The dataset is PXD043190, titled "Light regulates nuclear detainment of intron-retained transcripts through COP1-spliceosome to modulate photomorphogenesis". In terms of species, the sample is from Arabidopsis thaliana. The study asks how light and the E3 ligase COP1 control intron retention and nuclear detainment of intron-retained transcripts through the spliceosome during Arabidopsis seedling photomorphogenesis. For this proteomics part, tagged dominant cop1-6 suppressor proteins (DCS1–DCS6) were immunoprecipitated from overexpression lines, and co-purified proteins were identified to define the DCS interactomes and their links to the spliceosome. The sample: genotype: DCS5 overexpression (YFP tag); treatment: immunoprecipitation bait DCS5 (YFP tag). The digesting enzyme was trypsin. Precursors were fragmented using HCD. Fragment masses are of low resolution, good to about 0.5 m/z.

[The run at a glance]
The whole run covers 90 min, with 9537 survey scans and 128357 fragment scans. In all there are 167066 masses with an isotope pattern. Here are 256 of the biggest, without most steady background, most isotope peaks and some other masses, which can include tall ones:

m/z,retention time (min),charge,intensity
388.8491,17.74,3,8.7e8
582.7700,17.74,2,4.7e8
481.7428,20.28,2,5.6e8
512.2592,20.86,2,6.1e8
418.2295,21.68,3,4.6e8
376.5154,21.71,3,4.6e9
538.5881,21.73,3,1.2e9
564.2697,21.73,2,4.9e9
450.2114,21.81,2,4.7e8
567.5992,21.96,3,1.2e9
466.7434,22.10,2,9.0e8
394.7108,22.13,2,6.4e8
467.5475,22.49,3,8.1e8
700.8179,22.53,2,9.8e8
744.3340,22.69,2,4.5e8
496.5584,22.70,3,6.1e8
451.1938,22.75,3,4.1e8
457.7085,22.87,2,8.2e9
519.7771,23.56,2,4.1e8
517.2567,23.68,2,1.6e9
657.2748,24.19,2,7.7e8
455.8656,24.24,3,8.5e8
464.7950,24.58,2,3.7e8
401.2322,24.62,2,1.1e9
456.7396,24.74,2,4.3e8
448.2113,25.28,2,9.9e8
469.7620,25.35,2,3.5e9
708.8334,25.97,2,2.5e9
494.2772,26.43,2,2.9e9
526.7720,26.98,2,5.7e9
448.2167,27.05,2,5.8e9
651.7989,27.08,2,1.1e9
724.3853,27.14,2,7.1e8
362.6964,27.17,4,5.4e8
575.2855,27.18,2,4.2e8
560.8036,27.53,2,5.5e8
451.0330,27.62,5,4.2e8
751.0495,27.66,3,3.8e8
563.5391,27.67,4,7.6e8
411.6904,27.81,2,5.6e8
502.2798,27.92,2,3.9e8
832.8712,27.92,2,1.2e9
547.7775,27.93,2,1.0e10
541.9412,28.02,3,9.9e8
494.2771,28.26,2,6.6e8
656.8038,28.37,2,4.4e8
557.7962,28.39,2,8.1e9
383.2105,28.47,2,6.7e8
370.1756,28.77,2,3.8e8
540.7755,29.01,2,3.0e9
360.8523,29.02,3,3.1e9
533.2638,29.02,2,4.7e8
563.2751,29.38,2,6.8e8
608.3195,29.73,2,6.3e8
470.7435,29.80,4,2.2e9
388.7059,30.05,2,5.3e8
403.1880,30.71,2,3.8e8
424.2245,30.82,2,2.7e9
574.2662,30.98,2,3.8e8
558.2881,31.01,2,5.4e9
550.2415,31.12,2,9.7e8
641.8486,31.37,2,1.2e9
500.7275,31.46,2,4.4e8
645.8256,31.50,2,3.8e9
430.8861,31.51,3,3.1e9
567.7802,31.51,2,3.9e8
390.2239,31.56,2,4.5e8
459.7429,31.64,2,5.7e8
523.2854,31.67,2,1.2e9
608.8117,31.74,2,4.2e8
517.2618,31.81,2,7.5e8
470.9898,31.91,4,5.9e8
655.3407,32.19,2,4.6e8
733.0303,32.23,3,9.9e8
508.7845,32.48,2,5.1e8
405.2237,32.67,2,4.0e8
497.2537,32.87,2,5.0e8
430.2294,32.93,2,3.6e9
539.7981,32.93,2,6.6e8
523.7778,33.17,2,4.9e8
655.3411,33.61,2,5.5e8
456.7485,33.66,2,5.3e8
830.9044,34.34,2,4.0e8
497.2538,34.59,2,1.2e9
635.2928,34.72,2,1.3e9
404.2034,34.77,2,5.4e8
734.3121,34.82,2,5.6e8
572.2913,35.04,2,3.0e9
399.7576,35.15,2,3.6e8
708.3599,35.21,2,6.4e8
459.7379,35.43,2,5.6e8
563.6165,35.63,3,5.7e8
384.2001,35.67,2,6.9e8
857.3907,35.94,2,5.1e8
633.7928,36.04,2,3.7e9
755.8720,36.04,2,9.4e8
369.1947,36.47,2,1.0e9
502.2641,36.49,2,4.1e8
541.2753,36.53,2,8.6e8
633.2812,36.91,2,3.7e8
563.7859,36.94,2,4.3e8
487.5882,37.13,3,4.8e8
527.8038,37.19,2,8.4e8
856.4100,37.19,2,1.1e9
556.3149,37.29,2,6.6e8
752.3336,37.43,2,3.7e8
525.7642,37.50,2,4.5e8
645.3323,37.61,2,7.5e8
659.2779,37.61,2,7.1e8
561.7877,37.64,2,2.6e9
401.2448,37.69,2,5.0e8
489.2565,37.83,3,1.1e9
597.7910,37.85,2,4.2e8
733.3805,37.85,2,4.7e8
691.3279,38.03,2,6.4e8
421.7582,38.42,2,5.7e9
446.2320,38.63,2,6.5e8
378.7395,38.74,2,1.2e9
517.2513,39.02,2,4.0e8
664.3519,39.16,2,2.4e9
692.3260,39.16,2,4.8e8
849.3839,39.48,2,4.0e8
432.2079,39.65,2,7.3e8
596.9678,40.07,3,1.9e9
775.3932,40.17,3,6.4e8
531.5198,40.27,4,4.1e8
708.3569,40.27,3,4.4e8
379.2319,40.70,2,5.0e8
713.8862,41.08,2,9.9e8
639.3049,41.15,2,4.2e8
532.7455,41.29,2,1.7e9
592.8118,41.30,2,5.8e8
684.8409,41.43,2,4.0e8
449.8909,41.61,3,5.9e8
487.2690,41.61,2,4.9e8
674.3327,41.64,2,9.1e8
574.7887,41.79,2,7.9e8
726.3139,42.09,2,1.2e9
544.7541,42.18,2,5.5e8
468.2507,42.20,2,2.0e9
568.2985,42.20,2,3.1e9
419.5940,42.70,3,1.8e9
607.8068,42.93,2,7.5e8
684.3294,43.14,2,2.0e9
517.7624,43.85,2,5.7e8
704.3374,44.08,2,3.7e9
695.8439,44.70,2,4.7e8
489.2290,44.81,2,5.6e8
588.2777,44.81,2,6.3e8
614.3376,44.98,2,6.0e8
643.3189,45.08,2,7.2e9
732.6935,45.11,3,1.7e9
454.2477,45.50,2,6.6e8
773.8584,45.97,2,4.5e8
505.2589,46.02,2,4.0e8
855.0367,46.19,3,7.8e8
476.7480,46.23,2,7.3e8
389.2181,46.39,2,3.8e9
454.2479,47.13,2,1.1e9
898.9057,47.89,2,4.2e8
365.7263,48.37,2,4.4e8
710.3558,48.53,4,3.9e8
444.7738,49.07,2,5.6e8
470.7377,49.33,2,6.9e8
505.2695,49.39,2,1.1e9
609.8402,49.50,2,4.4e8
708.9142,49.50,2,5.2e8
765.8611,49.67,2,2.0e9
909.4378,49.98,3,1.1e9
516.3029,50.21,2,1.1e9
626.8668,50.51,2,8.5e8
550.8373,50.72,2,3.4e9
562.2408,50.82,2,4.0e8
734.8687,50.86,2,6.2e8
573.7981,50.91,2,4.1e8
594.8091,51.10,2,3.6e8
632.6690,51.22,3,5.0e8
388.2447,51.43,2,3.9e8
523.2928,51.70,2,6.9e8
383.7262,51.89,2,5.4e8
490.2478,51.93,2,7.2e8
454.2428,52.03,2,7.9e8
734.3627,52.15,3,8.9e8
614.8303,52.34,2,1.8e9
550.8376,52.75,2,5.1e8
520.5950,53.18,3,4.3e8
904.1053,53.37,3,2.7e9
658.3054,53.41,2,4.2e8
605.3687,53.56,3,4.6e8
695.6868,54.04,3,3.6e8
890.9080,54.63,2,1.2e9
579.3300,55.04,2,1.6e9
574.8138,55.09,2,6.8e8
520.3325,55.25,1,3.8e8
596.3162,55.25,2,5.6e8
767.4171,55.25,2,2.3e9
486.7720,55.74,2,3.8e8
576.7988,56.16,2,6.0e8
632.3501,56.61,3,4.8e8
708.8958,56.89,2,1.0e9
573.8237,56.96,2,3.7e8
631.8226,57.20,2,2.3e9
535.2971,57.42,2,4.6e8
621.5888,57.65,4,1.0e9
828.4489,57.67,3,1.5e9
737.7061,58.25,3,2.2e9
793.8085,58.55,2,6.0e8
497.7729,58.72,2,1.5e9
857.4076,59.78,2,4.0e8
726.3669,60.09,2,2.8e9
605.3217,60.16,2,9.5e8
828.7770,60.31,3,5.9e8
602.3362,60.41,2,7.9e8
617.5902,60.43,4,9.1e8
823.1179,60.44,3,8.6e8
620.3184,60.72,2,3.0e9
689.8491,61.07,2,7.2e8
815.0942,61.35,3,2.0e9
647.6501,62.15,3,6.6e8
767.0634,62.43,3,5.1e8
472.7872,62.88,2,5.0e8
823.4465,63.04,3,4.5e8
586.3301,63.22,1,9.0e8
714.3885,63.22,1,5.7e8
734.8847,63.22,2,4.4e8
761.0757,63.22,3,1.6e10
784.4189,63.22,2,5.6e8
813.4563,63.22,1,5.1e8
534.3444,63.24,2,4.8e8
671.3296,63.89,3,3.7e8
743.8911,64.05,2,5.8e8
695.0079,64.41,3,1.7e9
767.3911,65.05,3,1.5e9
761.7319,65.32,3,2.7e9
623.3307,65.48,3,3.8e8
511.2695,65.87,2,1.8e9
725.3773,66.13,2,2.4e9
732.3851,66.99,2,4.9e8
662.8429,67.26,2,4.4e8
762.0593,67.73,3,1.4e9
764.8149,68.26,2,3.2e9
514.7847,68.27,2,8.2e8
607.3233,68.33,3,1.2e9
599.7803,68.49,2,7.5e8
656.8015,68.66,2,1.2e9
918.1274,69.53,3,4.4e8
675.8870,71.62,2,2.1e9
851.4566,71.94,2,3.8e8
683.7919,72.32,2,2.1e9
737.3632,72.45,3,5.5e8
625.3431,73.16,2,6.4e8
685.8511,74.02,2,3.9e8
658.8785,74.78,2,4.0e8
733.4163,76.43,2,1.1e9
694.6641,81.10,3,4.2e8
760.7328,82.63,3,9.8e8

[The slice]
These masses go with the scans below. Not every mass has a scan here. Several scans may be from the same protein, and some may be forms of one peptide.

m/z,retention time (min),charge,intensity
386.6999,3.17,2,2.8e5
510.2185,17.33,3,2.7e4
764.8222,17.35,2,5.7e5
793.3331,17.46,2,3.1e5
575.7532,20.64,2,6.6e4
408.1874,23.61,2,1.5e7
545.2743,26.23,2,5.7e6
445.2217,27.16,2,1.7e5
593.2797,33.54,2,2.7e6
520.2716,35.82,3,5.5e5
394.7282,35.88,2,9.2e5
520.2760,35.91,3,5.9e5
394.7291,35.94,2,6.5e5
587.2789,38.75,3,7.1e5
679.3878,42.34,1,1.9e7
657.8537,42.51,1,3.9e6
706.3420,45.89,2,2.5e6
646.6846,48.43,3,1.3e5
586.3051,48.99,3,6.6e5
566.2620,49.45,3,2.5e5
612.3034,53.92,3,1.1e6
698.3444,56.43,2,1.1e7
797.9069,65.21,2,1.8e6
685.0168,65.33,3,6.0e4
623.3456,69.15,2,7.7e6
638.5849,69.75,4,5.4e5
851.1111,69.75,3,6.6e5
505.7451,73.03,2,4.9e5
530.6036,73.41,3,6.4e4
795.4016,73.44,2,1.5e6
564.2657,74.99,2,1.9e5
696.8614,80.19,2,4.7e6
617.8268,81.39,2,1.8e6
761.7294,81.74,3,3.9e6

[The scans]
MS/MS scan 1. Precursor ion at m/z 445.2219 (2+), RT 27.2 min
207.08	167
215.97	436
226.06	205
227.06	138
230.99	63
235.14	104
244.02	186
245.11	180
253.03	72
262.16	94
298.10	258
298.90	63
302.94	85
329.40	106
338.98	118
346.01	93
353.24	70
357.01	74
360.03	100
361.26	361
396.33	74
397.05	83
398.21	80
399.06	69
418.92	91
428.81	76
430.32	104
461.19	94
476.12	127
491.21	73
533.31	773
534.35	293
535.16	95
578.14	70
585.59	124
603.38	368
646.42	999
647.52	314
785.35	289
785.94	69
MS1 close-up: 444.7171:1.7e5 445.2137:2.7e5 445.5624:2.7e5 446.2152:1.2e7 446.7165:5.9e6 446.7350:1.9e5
Peptide: NELGDVSR - 99%
What each peak is: 646.42 -> y6, 533.31 -> y5, 215.97 -> a2, 361.26 -> y3, 647.52 -> y6 isotope, 534.35 -> y5 isotope, 226.06 -> b2-H2O, 244.02 -> b2, 262.16 -> y2, 396.33 -> b4-H2O

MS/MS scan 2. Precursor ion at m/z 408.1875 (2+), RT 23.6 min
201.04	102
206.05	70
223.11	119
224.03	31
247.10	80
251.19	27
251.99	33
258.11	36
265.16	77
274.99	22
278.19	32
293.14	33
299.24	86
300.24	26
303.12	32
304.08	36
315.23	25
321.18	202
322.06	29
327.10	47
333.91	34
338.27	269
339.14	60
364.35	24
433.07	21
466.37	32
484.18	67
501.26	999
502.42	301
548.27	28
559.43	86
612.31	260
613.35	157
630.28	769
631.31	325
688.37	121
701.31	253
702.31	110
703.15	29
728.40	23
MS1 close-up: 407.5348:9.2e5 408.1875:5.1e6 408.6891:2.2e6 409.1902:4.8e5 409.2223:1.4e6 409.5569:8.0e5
Peptide: GGAEYYR - 98%
What each peak is: 501.26 -> y3, 630.28 -> y4, 631.31 -> y4 isotope, 502.42 -> y3 isotope, 338.27 -> y2, 612.31 -> y4-H2O, 701.31 -> y5, 321.18 -> y2-NH3, 702.31 -> y5 isotope, 484.18 -> y3-NH3, 315.23 -> b4

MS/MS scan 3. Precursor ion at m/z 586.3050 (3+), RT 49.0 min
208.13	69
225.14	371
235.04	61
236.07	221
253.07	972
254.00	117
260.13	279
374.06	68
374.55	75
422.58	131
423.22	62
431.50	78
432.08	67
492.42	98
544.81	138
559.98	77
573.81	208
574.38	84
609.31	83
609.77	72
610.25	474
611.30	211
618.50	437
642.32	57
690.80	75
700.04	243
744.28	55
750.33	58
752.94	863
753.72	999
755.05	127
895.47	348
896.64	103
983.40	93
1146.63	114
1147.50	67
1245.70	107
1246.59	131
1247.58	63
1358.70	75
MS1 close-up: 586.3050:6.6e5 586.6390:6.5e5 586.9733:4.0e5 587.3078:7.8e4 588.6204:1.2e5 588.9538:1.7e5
Peptide: DHPLRQDPEFYVLK - 99%
What each peak is: 253.07 -> b2, 752.94 -> y12++, 618.50 -> b10++, 225.14 -> a2, 895.47 -> y7, 260.13 -> y2, 700.04 -> b11++, 236.07 -> b2-NH3, 544.81 -> b9++, 422.58 -> b7-H2O++, 896.64 -> y7 isotope, 609.31 -> b10-H2O++, 431.50 -> b7++, 374.55 -> b6++, 690.80 -> b11-H2O++, 235.04 -> b2-H2O

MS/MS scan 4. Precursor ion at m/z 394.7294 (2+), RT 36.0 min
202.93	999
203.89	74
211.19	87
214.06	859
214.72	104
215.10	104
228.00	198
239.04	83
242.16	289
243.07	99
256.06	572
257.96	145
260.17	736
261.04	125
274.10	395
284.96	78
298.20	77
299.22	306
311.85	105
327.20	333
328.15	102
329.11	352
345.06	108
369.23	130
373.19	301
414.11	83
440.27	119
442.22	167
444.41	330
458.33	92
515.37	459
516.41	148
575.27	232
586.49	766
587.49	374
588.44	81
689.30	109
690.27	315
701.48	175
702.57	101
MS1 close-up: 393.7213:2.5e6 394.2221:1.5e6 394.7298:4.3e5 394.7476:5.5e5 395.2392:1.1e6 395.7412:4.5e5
Peptide: SDAAALLK - 99%
What each peak is: 202.93 -> b2, 586.49 -> y6, 260.17 -> y2, 256.06 -> b3-H2O, 515.37 -> y5, 274.10 -> b3, 587.49 -> y6 isotope, 444.41 -> y4, 373.19 -> y3, 242.16 -> y2-H2O, 701.48 -> y7, 516.41 -> y5 isotope, 345.06 -> b4, 702.57 -> y7 isotope

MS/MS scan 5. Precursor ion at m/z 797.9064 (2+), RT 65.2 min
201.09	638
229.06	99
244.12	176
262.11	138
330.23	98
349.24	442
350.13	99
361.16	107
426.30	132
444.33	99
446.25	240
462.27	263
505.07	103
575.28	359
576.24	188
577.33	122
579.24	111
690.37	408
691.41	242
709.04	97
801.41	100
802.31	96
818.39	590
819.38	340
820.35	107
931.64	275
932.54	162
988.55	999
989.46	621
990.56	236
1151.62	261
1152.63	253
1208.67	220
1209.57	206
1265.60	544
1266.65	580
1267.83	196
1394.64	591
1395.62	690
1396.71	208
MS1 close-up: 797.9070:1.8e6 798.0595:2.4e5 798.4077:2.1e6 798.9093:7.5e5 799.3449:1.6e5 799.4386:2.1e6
Peptide: TVEGGYGLQDLLSSR - 99%
What each peak is: 988.55 -> y9, 201.09 -> b2, 989.46 -> y9 isotope, 1394.64 -> y13, 818.39 -> y7, 1265.60 -> y12, 349.24 -> y3, 690.37 -> y6, 575.28 -> y5, 819.38 -> y7 isotope, 931.64 -> y8, 462.27 -> y4, 1151.62 -> y10, 691.41 -> y6 isotope, 1208.67 -> y11, 1209.57 -> y11 isotope, 244.12 -> y2-H2O, 932.54 -> y8 isotope, 262.11 -> y2, 426.30 -> b5-H2O, 579.24 -> a6, 801.41 -> y7-NH3, 350.13 -> y3 isotope, 444.33 -> b5 or y4-H2O, 330.23 -> b3

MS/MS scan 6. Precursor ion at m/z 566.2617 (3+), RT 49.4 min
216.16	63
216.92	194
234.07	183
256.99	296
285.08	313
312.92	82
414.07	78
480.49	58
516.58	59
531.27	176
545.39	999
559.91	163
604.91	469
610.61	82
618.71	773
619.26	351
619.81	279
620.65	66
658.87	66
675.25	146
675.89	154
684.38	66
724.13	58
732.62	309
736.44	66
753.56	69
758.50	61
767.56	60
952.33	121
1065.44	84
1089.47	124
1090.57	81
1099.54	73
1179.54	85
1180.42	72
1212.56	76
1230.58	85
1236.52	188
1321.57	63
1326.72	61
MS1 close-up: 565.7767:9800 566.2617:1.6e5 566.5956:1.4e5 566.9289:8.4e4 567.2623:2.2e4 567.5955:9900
Peptide: HFFADRGEEFINSQ - 99%
What each peak is: 545.39 -> b9++, 618.71 -> b10++, 285.08 -> b2, 732.62 -> b12++, 256.99 -> a2, 216.92 -> b3++ or y2-NH3, 1236.52 -> b10, 234.07 -> y2, 531.27 -> y9-H2O++, 675.25 -> b11++, 1089.47 -> b9, 1090.57 -> b9 isotope, 216.16 -> y2-H2O, 1321.57 -> a11

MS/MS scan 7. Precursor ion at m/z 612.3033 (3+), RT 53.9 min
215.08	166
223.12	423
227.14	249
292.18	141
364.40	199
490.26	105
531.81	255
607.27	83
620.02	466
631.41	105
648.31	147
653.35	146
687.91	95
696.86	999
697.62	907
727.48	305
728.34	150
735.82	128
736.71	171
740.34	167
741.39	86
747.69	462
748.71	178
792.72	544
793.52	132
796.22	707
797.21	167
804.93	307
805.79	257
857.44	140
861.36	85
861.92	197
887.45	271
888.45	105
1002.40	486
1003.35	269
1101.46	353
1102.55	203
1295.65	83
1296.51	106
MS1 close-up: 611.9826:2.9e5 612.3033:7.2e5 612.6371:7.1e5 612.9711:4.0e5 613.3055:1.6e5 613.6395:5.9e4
Peptide: LIDTPGHVDFSYEVSR - 99%
What each peak is: 696.86 -> y12++, 1002.40 -> y8, 620.02 -> y10++, 747.69 -> y13++, 1101.46 -> y9, 804.93 -> y14++, 887.45 -> y7, 1003.35 -> y8 isotope, 227.14 -> b2, 1102.55 -> y9 isotope, 740.34 -> y6, 648.31 -> y11++, 653.35 -> y5, 888.45 -> y7 isotope, 490.26 -> y4, 687.91 -> y12-H2O++, 741.39 -> y6 isotope, 861.36 -> y15++, 1295.65 -> y11

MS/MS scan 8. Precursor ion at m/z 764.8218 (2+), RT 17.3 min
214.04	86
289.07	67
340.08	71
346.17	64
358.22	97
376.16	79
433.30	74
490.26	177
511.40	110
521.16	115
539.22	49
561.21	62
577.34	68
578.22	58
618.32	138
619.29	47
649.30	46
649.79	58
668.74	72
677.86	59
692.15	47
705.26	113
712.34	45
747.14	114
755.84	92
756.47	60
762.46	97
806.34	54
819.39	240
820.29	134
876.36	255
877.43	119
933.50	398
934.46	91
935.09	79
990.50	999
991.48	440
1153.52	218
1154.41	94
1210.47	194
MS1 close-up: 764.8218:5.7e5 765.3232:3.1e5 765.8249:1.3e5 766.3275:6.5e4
Peptide: SSGSGYGGGGGSGAGSGNR - 99%
What each peak is: 990.50 -> y13, 991.48 -> y13 isotope, 933.50 -> y12, 876.36 -> y11, 819.39 -> y10, 1153.52 -> y14, 1210.47 -> y15, 490.26 -> y5, 618.32 -> y7, 820.29 -> y10 isotope, 877.43 -> y11 isotope, 521.16 -> b6-H2O, 705.26 -> y8, 358.22 -> b5-H2O, 762.46 -> y9, 1154.41 -> y14 isotope, 755.84 -> p-H2O++, 934.46 -> y12 isotope, 214.04 -> b3-H2O, 376.16 -> b5, 433.30 -> y4, 577.34 -> y14++, 289.07 -> y2, 346.17 -> y3, 561.21 -> y6, 677.86 -> y17++, 806.34 -> b11-H2O, 539.22 -> b6, 692.15 -> b9-H2O, 619.29 -> y7 isotope, 649.30 -> y16++, 712.34 -> y18-H2O++

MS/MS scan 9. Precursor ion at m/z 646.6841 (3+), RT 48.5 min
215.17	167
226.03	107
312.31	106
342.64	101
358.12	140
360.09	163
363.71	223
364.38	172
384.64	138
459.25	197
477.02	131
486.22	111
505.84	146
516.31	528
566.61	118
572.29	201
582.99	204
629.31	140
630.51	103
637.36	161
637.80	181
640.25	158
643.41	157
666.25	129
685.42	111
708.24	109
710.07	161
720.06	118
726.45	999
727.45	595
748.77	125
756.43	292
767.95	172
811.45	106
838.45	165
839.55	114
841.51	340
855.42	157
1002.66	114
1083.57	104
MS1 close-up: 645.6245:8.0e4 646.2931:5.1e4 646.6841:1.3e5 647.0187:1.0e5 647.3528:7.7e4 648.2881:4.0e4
Peptide: SNKEIIAVNQDPLGVQGR - 99%
What each peak is: 726.45 -> y7, 727.45 -> y7 isotope, 516.31 -> y5, 841.51 -> y8, 756.43 -> b7, 363.71 -> y7++, 582.99 -> y11-H2O++, 572.29 -> b5, 459.25 -> y4 or b4, 838.45 -> b8-NH3, 360.09 -> y3, 855.42 -> b8, 629.31 -> y6, 839.55 -> b8-NH3 isotope, 685.42 -> b6, 1083.57 -> y10

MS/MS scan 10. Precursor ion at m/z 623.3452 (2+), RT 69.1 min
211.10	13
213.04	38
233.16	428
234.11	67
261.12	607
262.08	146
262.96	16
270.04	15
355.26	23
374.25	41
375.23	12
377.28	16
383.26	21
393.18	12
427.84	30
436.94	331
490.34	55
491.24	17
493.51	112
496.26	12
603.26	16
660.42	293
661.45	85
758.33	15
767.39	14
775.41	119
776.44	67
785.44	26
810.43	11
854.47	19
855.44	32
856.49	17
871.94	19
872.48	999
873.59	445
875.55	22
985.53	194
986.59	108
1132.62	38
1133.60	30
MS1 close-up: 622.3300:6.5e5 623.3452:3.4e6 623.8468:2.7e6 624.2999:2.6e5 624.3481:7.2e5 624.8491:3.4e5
Peptide: IFLPDGLLDRS - 99%
What each peak is: 872.48 -> y8, 261.12 -> b2, 873.59 -> y8 isotope, 233.16 -> a2, 436.94 -> y8++, 660.42 -> y6, 985.53 -> y9, 775.41 -> y7, 493.51 -> y9++, 986.59 -> y9 isotope, 661.45 -> y6 isotope, 776.44 -> y7 isotope, 490.34 -> y4, 374.25 -> b3, 1132.62 -> y10, 855.44 -> y8-NH3, 1133.60 -> y10 isotope, 427.84 -> y8-H2O++, 854.47 -> y8-H2O, 491.24 -> y4 isotope, 856.49 -> y8-NH3 isotope, 377.28 -> y3, 375.23 -> b3 isotope

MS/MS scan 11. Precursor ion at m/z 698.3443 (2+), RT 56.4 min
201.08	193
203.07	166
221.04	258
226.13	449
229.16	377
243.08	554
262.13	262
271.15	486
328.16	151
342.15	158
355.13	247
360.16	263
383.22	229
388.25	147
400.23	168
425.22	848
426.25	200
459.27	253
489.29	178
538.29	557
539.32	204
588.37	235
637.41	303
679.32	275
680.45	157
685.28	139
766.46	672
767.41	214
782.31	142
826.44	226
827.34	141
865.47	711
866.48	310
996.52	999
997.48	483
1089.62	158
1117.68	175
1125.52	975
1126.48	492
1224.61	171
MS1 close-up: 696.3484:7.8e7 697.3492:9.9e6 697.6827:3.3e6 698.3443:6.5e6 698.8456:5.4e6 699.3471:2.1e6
Peptide: GNVEMVEVIYDK - 99%
What each peak is: 996.52 -> y8, 1125.52 -> y9, 425.22 -> y3, 865.47 -> y7, 766.46 -> y6, 538.29 -> y4, 243.08 -> a3, 1126.48 -> y9 isotope, 271.15 -> b3, 997.48 -> y8 isotope, 866.48 -> y7 isotope, 637.41 -> y5, 262.13 -> y2, 383.22 -> b4-NH3, 767.41 -> y6 isotope, 539.32 -> y4 isotope, 426.25 -> y3 isotope, 1224.61 -> y10, 400.23 -> b4

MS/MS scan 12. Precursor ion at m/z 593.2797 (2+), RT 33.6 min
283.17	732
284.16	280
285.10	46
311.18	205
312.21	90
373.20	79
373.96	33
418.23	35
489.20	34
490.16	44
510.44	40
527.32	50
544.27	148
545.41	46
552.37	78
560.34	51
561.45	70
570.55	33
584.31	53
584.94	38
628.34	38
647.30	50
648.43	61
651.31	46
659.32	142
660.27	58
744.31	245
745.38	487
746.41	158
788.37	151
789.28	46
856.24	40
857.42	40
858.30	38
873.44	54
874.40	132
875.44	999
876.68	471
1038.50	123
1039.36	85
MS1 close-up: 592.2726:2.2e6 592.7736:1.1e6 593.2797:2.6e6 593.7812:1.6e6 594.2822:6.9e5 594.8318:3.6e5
Peptide: FYSEDQQIR - 99%
What each peak is: 875.44 -> y7, 283.17 -> a2, 311.18 -> b2, 788.37 -> y6, 544.27 -> y4, 659.32 -> y5, 1038.50 -> y8, 1039.36 -> y8 isotope, 660.27 -> y5 isotope, 584.31 -> p-H2O++, 545.41 -> y4 isotope, 789.28 -> y6 isotope, 857.42 -> y7-H2O

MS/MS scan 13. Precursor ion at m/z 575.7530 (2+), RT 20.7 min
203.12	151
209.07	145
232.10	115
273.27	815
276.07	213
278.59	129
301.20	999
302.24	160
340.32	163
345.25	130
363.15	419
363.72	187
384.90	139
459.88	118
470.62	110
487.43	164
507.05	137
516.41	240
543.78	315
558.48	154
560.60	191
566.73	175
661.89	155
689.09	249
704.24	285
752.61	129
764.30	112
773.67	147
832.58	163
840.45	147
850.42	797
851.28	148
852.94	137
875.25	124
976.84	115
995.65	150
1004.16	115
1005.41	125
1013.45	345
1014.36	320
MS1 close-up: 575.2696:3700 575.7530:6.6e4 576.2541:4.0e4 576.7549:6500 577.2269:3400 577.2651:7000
Peptide: HYSADDVSEK - 98%
What each peak is: 301.20 -> b2, 273.27 -> a2, 850.42 -> y8, 363.15 -> y3, 1013.45 -> y9, 689.09 -> b6, 276.07 -> y2, 566.73 -> p-H2O++, 851.28 -> y8 isotope, 345.25 -> y3-H2O or b6++, 875.25 -> b8

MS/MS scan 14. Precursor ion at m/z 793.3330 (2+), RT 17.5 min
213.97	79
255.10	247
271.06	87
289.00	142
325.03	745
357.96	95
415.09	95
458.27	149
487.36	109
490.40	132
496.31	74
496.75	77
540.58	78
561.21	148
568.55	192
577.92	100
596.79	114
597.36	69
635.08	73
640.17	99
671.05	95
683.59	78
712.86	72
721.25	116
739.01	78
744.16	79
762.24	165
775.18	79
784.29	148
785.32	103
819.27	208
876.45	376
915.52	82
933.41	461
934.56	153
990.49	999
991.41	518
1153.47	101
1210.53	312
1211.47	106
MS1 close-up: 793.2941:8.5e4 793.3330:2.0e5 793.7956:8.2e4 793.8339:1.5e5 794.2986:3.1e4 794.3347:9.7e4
Relative to scan 8, this peptide measures about 57.02 Da heavier. Recurring here: scan 8's y5, y6, y9, y10, y11, y12, y13 and y15.
Peptide: GSSGSGYGGGGGSGAGSGNR - 99%
What each peak is: 990.49 -> y13, 991.41 -> y13 isotope, 933.41 -> y12, 876.45 -> y11, 1210.53 -> y15, 819.27 -> y10, 762.24 -> y9, 934.56 -> y12 isotope, 458.27 -> y12-H2O++, 561.21 -> y6, 784.29 -> p-H2O++, 289.00 -> b4 or y2, 490.40 -> y5, 721.25 -> y18++, 596.79 -> y15-H2O++, 1211.47 -> y15 isotope, 1153.47 -> y14 or b16, 415.09 -> b6-H2O, 357.96 -> b5-H2O, 271.06 -> b4-H2O or y2-H2O, 915.52 -> y12-H2O, 213.97 -> b3-H2O, 744.16 -> y9-H2O, 635.08 -> b8-H2O

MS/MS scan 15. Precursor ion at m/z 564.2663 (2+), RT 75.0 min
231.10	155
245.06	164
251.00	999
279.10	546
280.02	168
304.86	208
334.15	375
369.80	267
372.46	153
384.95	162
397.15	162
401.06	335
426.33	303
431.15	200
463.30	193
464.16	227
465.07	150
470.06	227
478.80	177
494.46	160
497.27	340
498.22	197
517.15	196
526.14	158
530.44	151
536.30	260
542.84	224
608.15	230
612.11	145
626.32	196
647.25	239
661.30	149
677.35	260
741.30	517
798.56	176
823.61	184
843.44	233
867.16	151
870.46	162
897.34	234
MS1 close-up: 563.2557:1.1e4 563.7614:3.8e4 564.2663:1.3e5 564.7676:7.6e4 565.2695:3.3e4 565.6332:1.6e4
Peptide: DYFADEVGVL - 98%
What each peak is: 251.00 -> a2, 279.10 -> b2, 741.30 -> b6, 497.27 -> b4, 426.33 -> b3, 897.34 -> b8, 231.10 -> y2, 612.11 -> b5

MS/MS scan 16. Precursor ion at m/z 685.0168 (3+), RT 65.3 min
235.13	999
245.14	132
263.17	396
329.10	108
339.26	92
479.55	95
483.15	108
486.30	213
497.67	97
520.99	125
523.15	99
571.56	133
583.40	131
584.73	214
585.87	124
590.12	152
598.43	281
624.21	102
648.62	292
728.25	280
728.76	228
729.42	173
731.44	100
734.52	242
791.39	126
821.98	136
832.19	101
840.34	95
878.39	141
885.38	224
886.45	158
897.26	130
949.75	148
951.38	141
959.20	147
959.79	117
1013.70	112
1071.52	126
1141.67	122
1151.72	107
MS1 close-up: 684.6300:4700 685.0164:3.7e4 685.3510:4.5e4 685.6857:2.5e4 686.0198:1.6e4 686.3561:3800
Peptide: DFEDKLHPGGPFDPLGLAK - 75%
What each peak is: 235.13 -> a2, 263.17 -> b2, 598.43 -> y6, 728.25 -> b13++, 885.38 -> b7, 584.73 -> y12++, 886.45 -> b7 isotope, 245.14 -> b2-H2O, 1071.52 -> y11, 479.55 -> y9++

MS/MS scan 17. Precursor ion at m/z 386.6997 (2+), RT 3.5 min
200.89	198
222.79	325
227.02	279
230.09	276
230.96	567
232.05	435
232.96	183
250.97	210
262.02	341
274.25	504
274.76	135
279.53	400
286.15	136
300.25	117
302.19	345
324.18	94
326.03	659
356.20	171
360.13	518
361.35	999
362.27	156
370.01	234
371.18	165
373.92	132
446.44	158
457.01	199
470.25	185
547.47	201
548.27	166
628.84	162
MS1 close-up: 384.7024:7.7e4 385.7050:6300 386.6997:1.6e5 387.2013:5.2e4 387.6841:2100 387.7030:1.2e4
Peptide: not identified

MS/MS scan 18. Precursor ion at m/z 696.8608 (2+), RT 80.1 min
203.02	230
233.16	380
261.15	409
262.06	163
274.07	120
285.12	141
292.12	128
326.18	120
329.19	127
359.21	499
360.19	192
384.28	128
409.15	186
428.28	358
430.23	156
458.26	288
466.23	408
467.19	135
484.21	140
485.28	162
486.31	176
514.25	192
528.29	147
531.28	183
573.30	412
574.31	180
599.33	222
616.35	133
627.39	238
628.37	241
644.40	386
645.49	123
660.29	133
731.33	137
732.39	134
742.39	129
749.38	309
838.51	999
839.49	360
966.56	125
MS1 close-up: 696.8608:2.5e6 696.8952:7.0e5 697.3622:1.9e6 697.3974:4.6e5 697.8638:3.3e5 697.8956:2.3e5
Peptide: LFVGNLPFNVDSA - 75%
What each peak is: 261.15 -> b2, 644.40 -> b6, 233.16 -> a2, 749.38 -> y7, 627.39 -> b6-NH3, 514.25 -> b5-NH3, 360.19 -> b3, 531.28 -> b5, 731.33 -> y7-H2O, 616.35 -> a6, 292.12 -> y3, 645.49 -> b6 isotope, 274.07 -> y3-H2O

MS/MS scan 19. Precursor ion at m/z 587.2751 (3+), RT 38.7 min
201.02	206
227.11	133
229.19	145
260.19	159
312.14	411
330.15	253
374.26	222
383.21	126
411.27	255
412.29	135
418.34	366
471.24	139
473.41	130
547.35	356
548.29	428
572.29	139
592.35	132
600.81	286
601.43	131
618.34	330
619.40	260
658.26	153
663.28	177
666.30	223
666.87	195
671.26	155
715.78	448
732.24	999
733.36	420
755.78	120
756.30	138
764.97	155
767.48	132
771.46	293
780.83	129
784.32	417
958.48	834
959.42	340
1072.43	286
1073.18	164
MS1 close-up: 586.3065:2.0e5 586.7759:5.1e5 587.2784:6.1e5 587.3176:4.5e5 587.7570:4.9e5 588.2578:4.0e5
Peptide: EAEVMKNPENAEGWR - 99%
What each peak is: 732.24 -> y6, 958.48 -> y8, 715.78 -> y12++, 733.36 -> y6 isotope, 784.32 -> b14-H2O++ or b7-H2O, 312.14 -> b3-H2O, 418.34 -> y3, 547.35 -> y4, 959.42 -> y8 isotope, 618.34 -> y5, 771.46 -> y13-H2O++, 600.81 -> y10++, 1072.43 -> y9, 411.27 -> b4-H2O, 330.15 -> b3, 666.30 -> y11++, 201.02 -> b2, 671.26 -> b6-NH3, 780.83 -> y13++

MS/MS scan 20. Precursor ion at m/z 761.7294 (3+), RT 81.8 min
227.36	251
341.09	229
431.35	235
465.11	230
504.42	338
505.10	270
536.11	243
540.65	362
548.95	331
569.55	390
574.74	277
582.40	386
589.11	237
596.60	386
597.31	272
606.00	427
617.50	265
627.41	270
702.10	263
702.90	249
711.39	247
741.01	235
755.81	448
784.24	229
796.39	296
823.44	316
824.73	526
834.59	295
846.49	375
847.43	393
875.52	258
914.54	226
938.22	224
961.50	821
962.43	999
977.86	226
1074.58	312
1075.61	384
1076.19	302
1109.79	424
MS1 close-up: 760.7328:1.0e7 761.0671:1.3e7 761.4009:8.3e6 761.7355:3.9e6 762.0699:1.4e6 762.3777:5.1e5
Peptide: IITHPNFNGNTLDNDIMLIK - 90%
What each peak is: 961.50 -> y8, 755.81 -> p-H2O+++, 846.49 -> y7, 504.42 -> y4, 823.44 -> b7, 1074.58 -> y9, 617.50 -> y5

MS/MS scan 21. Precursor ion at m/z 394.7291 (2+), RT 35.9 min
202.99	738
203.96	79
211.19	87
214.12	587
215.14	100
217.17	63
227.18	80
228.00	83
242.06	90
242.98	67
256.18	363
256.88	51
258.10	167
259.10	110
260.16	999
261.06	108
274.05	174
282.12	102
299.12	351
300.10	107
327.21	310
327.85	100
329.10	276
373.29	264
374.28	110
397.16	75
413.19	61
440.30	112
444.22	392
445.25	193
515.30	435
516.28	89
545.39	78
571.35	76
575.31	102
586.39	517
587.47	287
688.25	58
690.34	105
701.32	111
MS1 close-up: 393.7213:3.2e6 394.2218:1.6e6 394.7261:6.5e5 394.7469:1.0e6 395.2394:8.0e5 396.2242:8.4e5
Same precursor as scan 4 and at about the same time. The peaks in common include scan 4's b2, b3, y2, y3, y4, y5, y6 and y7.
Peptide: SDAAALLK - 99%
What each peak is: 260.16 -> y2, 202.99 -> b2, 586.39 -> y6, 515.30 -> y5, 444.22 -> y4, 373.29 -> y3, 274.05 -> b3, 258.10 -> y5++, 701.32 -> y7, 242.06 -> y2-H2O, 516.28 -> y5 isotope

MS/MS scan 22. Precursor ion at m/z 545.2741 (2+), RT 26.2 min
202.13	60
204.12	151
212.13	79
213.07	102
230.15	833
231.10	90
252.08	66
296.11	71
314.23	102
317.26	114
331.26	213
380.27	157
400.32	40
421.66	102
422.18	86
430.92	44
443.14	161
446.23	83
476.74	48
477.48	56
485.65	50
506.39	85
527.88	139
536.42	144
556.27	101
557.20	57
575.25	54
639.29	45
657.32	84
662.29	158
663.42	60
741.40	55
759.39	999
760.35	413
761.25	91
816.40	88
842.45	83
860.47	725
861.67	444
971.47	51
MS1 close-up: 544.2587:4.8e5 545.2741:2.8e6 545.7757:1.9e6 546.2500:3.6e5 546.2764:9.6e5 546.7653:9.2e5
Peptide: TQTPSEEIGK - 99%
What each peak is: 759.39 -> y7, 230.15 -> b2, 860.47 -> y8, 861.67 -> y8 isotope, 760.35 -> y7 isotope, 331.26 -> b3, 662.29 -> y6, 380.27 -> y7++, 204.12 -> y2, 536.42 -> p-H2O++, 317.26 -> y3, 314.23 -> b3-NH3, 213.07 -> b2-NH3, 446.23 -> y4, 842.45 -> y8-H2O, 212.13 -> b2-H2O, 663.42 -> y6 isotope, 202.13 -> a2, 741.40 -> y7-H2O, 575.25 -> y5, 971.47 -> y9-NH3, 430.92 -> y8++, 400.32 -> a4

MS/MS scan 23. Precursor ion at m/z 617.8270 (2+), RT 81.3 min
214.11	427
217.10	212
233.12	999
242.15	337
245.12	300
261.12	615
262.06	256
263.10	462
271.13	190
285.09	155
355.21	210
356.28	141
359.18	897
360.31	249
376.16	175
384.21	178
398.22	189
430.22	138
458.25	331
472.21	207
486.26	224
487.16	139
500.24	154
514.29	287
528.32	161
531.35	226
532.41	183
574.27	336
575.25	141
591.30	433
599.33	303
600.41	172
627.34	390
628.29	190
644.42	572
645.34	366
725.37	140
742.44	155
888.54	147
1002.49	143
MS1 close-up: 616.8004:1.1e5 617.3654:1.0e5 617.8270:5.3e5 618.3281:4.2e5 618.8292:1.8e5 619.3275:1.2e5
Peptide: LFVGNLPFNVD - 99%
What each peak is: 233.12 -> y2, 261.12 -> b2, 644.42 -> b6, 591.30 -> y5, 627.34 -> b6-NH3, 514.29 -> b5-NH3, 531.35 -> b5, 628.29 -> b6-NH3 isotope, 888.54 -> b8, 1002.49 -> b9

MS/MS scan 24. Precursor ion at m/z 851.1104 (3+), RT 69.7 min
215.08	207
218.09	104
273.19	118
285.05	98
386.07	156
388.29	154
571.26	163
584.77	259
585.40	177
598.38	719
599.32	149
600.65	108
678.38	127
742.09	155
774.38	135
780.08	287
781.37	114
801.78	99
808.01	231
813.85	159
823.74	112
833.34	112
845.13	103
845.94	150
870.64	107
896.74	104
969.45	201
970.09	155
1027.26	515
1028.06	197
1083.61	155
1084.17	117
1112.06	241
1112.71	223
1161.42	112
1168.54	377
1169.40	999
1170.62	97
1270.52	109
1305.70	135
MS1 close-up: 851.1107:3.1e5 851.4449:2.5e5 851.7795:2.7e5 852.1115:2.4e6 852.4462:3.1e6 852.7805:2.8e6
Peptide: ITNGLDFEDKLHPGGPFDPLGLAK - 99%
What each peak is: 1169.40 -> y22++, 598.38 -> y6, 1027.26 -> y19++, 1168.54 -> y12, 780.08 -> y22+++, 584.77 -> y12++, 1112.06 -> y21++, 215.08 -> b2, 969.45 -> y18++, 386.07 -> b4, 1083.61 -> y20++, 388.29 -> y4, 599.32 -> y6 isotope, 1305.70 -> y13, 218.09 -> y2, 845.13 -> p-H2O+++

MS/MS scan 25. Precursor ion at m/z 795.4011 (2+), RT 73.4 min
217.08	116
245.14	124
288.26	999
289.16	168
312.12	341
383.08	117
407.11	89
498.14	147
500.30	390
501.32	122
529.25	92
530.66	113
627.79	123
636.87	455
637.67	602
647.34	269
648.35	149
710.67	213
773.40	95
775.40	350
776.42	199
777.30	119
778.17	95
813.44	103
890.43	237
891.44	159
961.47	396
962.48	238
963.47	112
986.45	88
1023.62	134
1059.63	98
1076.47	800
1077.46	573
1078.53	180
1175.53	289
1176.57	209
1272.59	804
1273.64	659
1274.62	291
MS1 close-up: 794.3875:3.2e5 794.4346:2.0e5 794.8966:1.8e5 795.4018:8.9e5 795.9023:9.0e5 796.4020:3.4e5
Peptide: GLFPVDADQFPDLR - 99%
What each peak is: 288.26 -> y2, 1272.59 -> y11, 1076.47 -> y9, 1273.64 -> y11 isotope, 1077.46 -> y9 isotope, 636.87 -> y11++, 961.47 -> y8, 500.30 -> y4, 775.40 -> y6, 1175.53 -> y10, 647.34 -> y5, 962.48 -> y8 isotope, 890.43 -> y7, 710.67 -> y12++, 1176.57 -> y10 isotope, 776.42 -> y6 isotope, 891.44 -> y7 isotope, 648.35 -> y5 isotope, 627.79 -> y11-H2O++, 501.32 -> y4 isotope

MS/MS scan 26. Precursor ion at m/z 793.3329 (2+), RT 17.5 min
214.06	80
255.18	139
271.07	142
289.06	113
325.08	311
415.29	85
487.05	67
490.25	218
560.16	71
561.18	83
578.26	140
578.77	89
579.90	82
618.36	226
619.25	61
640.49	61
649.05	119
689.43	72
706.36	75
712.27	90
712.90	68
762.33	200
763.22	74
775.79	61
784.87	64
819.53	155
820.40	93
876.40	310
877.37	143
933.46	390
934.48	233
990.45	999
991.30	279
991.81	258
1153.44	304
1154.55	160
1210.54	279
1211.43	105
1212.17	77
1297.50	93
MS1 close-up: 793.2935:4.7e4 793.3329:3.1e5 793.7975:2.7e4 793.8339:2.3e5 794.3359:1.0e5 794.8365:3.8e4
The same precursor as scan 14 and at about the same time. The peaks in common include scan 14's y5, y6, y9, y10, y11, y12, y13 and y15.
Peptide: GSSGSGYGGGGGSGAGSGNR - 99%
What each peak is: 990.45 -> y13, 933.46 -> y12, 876.40 -> y11, 1153.44 -> y14 or b16, 991.30 -> y13 isotope, 1210.54 -> y15, 934.48 -> y12 isotope, 618.36 -> y7, 490.25 -> y5, 762.33 -> y9, 819.53 -> y10, 877.37 -> y11 isotope, 271.07 -> b4-H2O, 578.26 -> b7-H2O, 289.06 -> b4 or y2, 1211.43 -> y15 isotope, 820.40 -> y10 isotope, 1297.50 -> b18 or y16, 712.27 -> y18-H2O++, 415.29 -> y4-H2O or b6-H2O, 561.18 -> y6, 214.06 -> b3-H2O, 763.22 -> y9 isotope, 619.25 -> y7 isotope, 640.49 -> y16-H2O++

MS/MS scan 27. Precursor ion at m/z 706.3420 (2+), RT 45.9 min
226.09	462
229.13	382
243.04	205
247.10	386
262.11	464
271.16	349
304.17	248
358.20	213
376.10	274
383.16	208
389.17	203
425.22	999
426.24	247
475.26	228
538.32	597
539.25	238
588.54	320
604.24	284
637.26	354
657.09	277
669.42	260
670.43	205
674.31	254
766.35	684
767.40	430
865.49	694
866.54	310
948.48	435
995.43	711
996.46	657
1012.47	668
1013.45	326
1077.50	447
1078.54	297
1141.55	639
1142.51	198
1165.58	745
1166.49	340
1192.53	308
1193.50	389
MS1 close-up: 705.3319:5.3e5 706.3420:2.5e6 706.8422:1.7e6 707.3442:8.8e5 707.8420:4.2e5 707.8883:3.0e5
Compared with scan 11, this peptide measures about 16.00 Da heavier. Shared peaks include scan 11's b3, y2, y3, y4, y5, y6 and y7. Shifted by that mass: scan 11's y8 to 1012.47, y9 to 1141.55.
Peptide: GNVEM[Oxidation]VEVIYDK - 99%
What each peak is: 425.22 -> y3, 865.49 -> y7, 766.35 -> y6, 1012.47 -> y8, 1141.55 -> y9, 538.32 -> y4, 262.11 -> y2, 767.40 -> y6 isotope, 637.26 -> y5, 271.16 -> b3, 1013.45 -> y8 isotope, 866.54 -> y7 isotope, 426.24 -> y3 isotope, 539.25 -> y4 isotope, 383.16 -> b4-NH3, 243.04 -> a3, 1142.51 -> y9 isotope

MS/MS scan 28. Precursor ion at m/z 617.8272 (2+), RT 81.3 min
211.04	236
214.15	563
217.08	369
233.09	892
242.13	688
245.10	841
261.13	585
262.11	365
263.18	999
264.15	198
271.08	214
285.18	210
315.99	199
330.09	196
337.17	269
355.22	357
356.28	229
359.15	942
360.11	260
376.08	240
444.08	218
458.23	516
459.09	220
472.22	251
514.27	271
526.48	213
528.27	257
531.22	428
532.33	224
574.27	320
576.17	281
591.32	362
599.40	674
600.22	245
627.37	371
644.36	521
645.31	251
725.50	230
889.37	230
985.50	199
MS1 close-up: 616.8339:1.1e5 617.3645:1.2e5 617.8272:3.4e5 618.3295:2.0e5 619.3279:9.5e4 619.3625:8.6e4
Same precursor as scan 23 and at about the same time. Recurring here: scan 23's b2, b5, b6, y2 and y5.
Peptide: LFVGNLPFNVD - 99%
What each peak is: 233.09 -> y2, 261.13 -> b2, 644.36 -> b6, 531.22 -> b5, 627.37 -> b6-NH3, 591.32 -> y5, 514.27 -> b5-NH3, 645.31 -> b6 isotope, 985.50 -> b9-NH3, 330.09 -> y3-NH3

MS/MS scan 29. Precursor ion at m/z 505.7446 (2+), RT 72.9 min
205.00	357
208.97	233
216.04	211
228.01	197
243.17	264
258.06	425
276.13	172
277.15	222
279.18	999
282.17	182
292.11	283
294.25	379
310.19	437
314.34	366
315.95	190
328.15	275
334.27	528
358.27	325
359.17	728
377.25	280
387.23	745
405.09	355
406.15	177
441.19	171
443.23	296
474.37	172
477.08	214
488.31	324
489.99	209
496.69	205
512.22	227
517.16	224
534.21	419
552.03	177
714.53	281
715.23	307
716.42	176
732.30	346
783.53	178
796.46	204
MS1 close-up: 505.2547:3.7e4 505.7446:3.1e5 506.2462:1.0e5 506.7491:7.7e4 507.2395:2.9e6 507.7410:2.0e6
Peptide: EAGFEPTLF - 95%
What each peak is: 279.18 -> y2, 258.06 -> b3, 534.21 -> b5, 405.09 -> b4, 732.30 -> b7, 496.69 -> p-H2O++

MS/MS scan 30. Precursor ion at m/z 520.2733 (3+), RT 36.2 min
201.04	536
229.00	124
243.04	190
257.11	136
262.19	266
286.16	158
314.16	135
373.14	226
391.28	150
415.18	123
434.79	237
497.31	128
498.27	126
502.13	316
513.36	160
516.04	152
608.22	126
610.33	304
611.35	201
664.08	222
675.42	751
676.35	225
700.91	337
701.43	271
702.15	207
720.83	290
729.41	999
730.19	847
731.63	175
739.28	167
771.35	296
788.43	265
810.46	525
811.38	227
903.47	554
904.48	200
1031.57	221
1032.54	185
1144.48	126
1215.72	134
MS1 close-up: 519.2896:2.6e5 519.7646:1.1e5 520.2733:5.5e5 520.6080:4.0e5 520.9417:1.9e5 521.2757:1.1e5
Peptide: TGGQALKDLGVQEDK - 99%
What each peak is: 729.41 -> y14++, 675.42 -> y6, 903.47 -> y8, 700.91 -> y13++, 771.35 -> b8, 262.19 -> y2, 788.43 -> y7, 373.14 -> y3-H2O, 676.35 -> y6 isotope, 1031.57 -> y9, 904.48 -> y8 isotope, 1032.54 -> y9 isotope, 391.28 -> y3, 1215.72 -> y11, 608.22 -> y11++, 415.18 -> b5

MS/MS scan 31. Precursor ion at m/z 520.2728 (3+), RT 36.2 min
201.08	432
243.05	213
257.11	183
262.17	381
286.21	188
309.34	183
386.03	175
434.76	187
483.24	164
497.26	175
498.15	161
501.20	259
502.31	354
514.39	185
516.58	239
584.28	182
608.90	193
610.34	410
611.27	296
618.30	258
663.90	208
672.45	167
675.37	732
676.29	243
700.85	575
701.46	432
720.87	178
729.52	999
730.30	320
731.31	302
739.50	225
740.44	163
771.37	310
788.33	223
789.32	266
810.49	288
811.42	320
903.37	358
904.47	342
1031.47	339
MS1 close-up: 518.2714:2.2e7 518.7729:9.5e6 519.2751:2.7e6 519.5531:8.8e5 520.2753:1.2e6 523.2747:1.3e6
The same precursor as scan 30 and at about the same time. Recurring here: scan 30's b8, y2, y6, y7, y8, y9, y13++ and y14++.
Peptide: TGGQALKDLGVQEDK - 99%
What each peak is: 729.52 -> y14++, 675.37 -> y6, 700.85 -> y13++, 262.17 -> y2, 903.37 -> y8, 1031.47 -> y9, 771.37 -> b8, 501.20 -> y4-H2O, 618.30 -> y5, 676.29 -> y6 isotope, 516.58 -> y9++, 788.33 -> y7, 514.39 -> p-H2O+++, 720.87 -> y14-NH3++ or y14-H2O++, 672.45 -> y12++

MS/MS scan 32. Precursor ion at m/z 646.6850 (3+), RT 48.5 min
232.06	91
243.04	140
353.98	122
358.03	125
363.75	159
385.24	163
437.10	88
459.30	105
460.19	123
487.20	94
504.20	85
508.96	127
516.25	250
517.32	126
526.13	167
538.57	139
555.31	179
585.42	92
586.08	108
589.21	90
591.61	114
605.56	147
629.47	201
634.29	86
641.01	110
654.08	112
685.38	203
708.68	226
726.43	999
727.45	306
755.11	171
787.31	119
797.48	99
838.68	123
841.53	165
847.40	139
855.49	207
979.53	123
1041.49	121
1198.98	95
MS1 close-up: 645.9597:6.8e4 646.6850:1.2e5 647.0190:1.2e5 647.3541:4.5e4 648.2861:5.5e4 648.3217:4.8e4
Same precursor as scan 9 and at about the same time. Recurring here: that scan's b6, b8, y5, y6, y7, y7++ and y8.
Peptide: SNKEIIAVNQDPLGVQGR - 99%
What each peak is: 726.43 -> y7, 727.45 -> y7 isotope, 516.25 -> y5, 855.49 -> b8, 685.38 -> b6, 629.47 -> y6, 555.31 -> b5-NH3, 841.53 -> y8, 363.75 -> y7++, 641.01 -> p-H2O+++, 459.30 -> y4, 232.06 -> y2

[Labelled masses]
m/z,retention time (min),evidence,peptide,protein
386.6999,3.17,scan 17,unassigned,-
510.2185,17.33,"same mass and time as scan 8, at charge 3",SSGSGYGGGGGSGAGSGNR,CP29B
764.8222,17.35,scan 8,SSGSGYGGGGGSGAGSGNR,CP29B
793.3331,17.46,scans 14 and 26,GSSGSGYGGGGGSGAGSGNR,CP29B
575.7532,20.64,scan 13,HYSADDVSEK,SS1
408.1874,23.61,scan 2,GGAEYYR,LHCB5
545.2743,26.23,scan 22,TQTPSEEIGK,P67
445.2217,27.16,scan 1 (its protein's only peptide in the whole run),NELGDVSR,HUB1 (rests on one peptide)
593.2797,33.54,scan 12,FYSEDQQIR,PEX5
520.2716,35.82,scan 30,TGGQALKDLGVQEDK,LTPG1
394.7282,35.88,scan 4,SDAAALLK,GC5
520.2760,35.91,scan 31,TGGQALKDLGVQEDK,LTPG1
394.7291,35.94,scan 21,SDAAALLK,GC5
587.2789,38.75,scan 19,EAEVMKNPENAEGWR,PEX5
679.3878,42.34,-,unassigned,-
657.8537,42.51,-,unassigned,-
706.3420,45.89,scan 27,GNVEM[Oxidation]VEVIYDK,CP29B (or a close relative)
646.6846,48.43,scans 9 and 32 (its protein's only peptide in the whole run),SNKEIIAVNQDPLGVQGR,AGAL3 (rests on one peptide)
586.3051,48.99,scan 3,DHPLRQDPEFYVLK,AXS2
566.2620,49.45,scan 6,HFFADRGEEFINSQ,PEX5
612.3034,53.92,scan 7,LIDTPGHVDFSYEVSR,At5g08650 (or a close relative)
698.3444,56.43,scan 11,GNVEMVEVIYDK,CP29B (or a close relative)
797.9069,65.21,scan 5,TVEGGYGLQDLLSSR,SS1
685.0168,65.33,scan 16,DFEDKLHPGGPFDPLGLAK (uncertain),"LHCB5, if the peptide is right"
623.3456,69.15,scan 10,IFLPDGLLDRS,LHCB5
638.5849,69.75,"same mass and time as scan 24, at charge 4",ITNGLDFEDKLHPGGPFDPLGLAK,LHCB5
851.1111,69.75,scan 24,ITNGLDFEDKLHPGGPFDPLGLAK,LHCB5
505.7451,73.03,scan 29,EAGFEPTLF,P67
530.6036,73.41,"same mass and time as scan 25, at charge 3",GLFPVDADQFPDLR,At5g08650
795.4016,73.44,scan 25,GLFPVDADQFPDLR,At5g08650
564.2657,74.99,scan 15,DYFADEVGVL,At5g08650
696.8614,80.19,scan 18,LFVGNLPFNVDSA (uncertain),"CP29B, if the peptide is right"
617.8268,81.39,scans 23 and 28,LFVGNLPFNVD,CP29B
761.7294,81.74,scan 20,IITHPNFNGNTLDNDIMLIK,"Trypsin (P00761) of Sus scrofa, a contaminant"

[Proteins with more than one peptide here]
- Scans 2, 10 and 24: 3 peptides of Chlorophyll a-b binding protein CP26, chloroplastic (LHCB5, Q9XF89). These scans cover residues 69-79 and 183-213 of its 280 residues. Scan 16 may belong here too.
- Scans 5 and 13: 2 peptides of Starch synthase 1, chloroplastic/amyloplastic (SS1, Q9FNF2). These scans cover residues 389-403 and 430-439 of its 652 residues.
- Scans 6, 12 and 19: 3 peptides of Peroxisome biogenesis protein 5 (PEX5, Q9FMA3). These scans cover residues 58-66, 179-192 and 481-495 of its 728 residues.
- Scans 7, 15 and 25: 3 peptides of Translation factor GUF1 homolog, chloroplastic (At5g08650, Q9FNM5). These scans cover residues 156-171, 312-321 and 379-392 of its 681 residues. 1 of the peptides could also come from a close relative.
- Scans 8, 11, 14, 23, 26, 27 and 28: 4 peptides of RNA-binding protein CP29B, chloroplastic (CP29B, Q9ZUU4). These scans cover residues 93-103, 115-126 and 186-205 of its 289 residues. 1 of the peptides could also come from a close relative. Scan 18 may belong here too.
- Scans 22 and 29: 2 peptides of Pentatricopeptide repeat-containing protein At4g16390, chloroplastic (P67, Q8GWE0). These scans cover residues 449-457 and 502-511 of its 702 residues.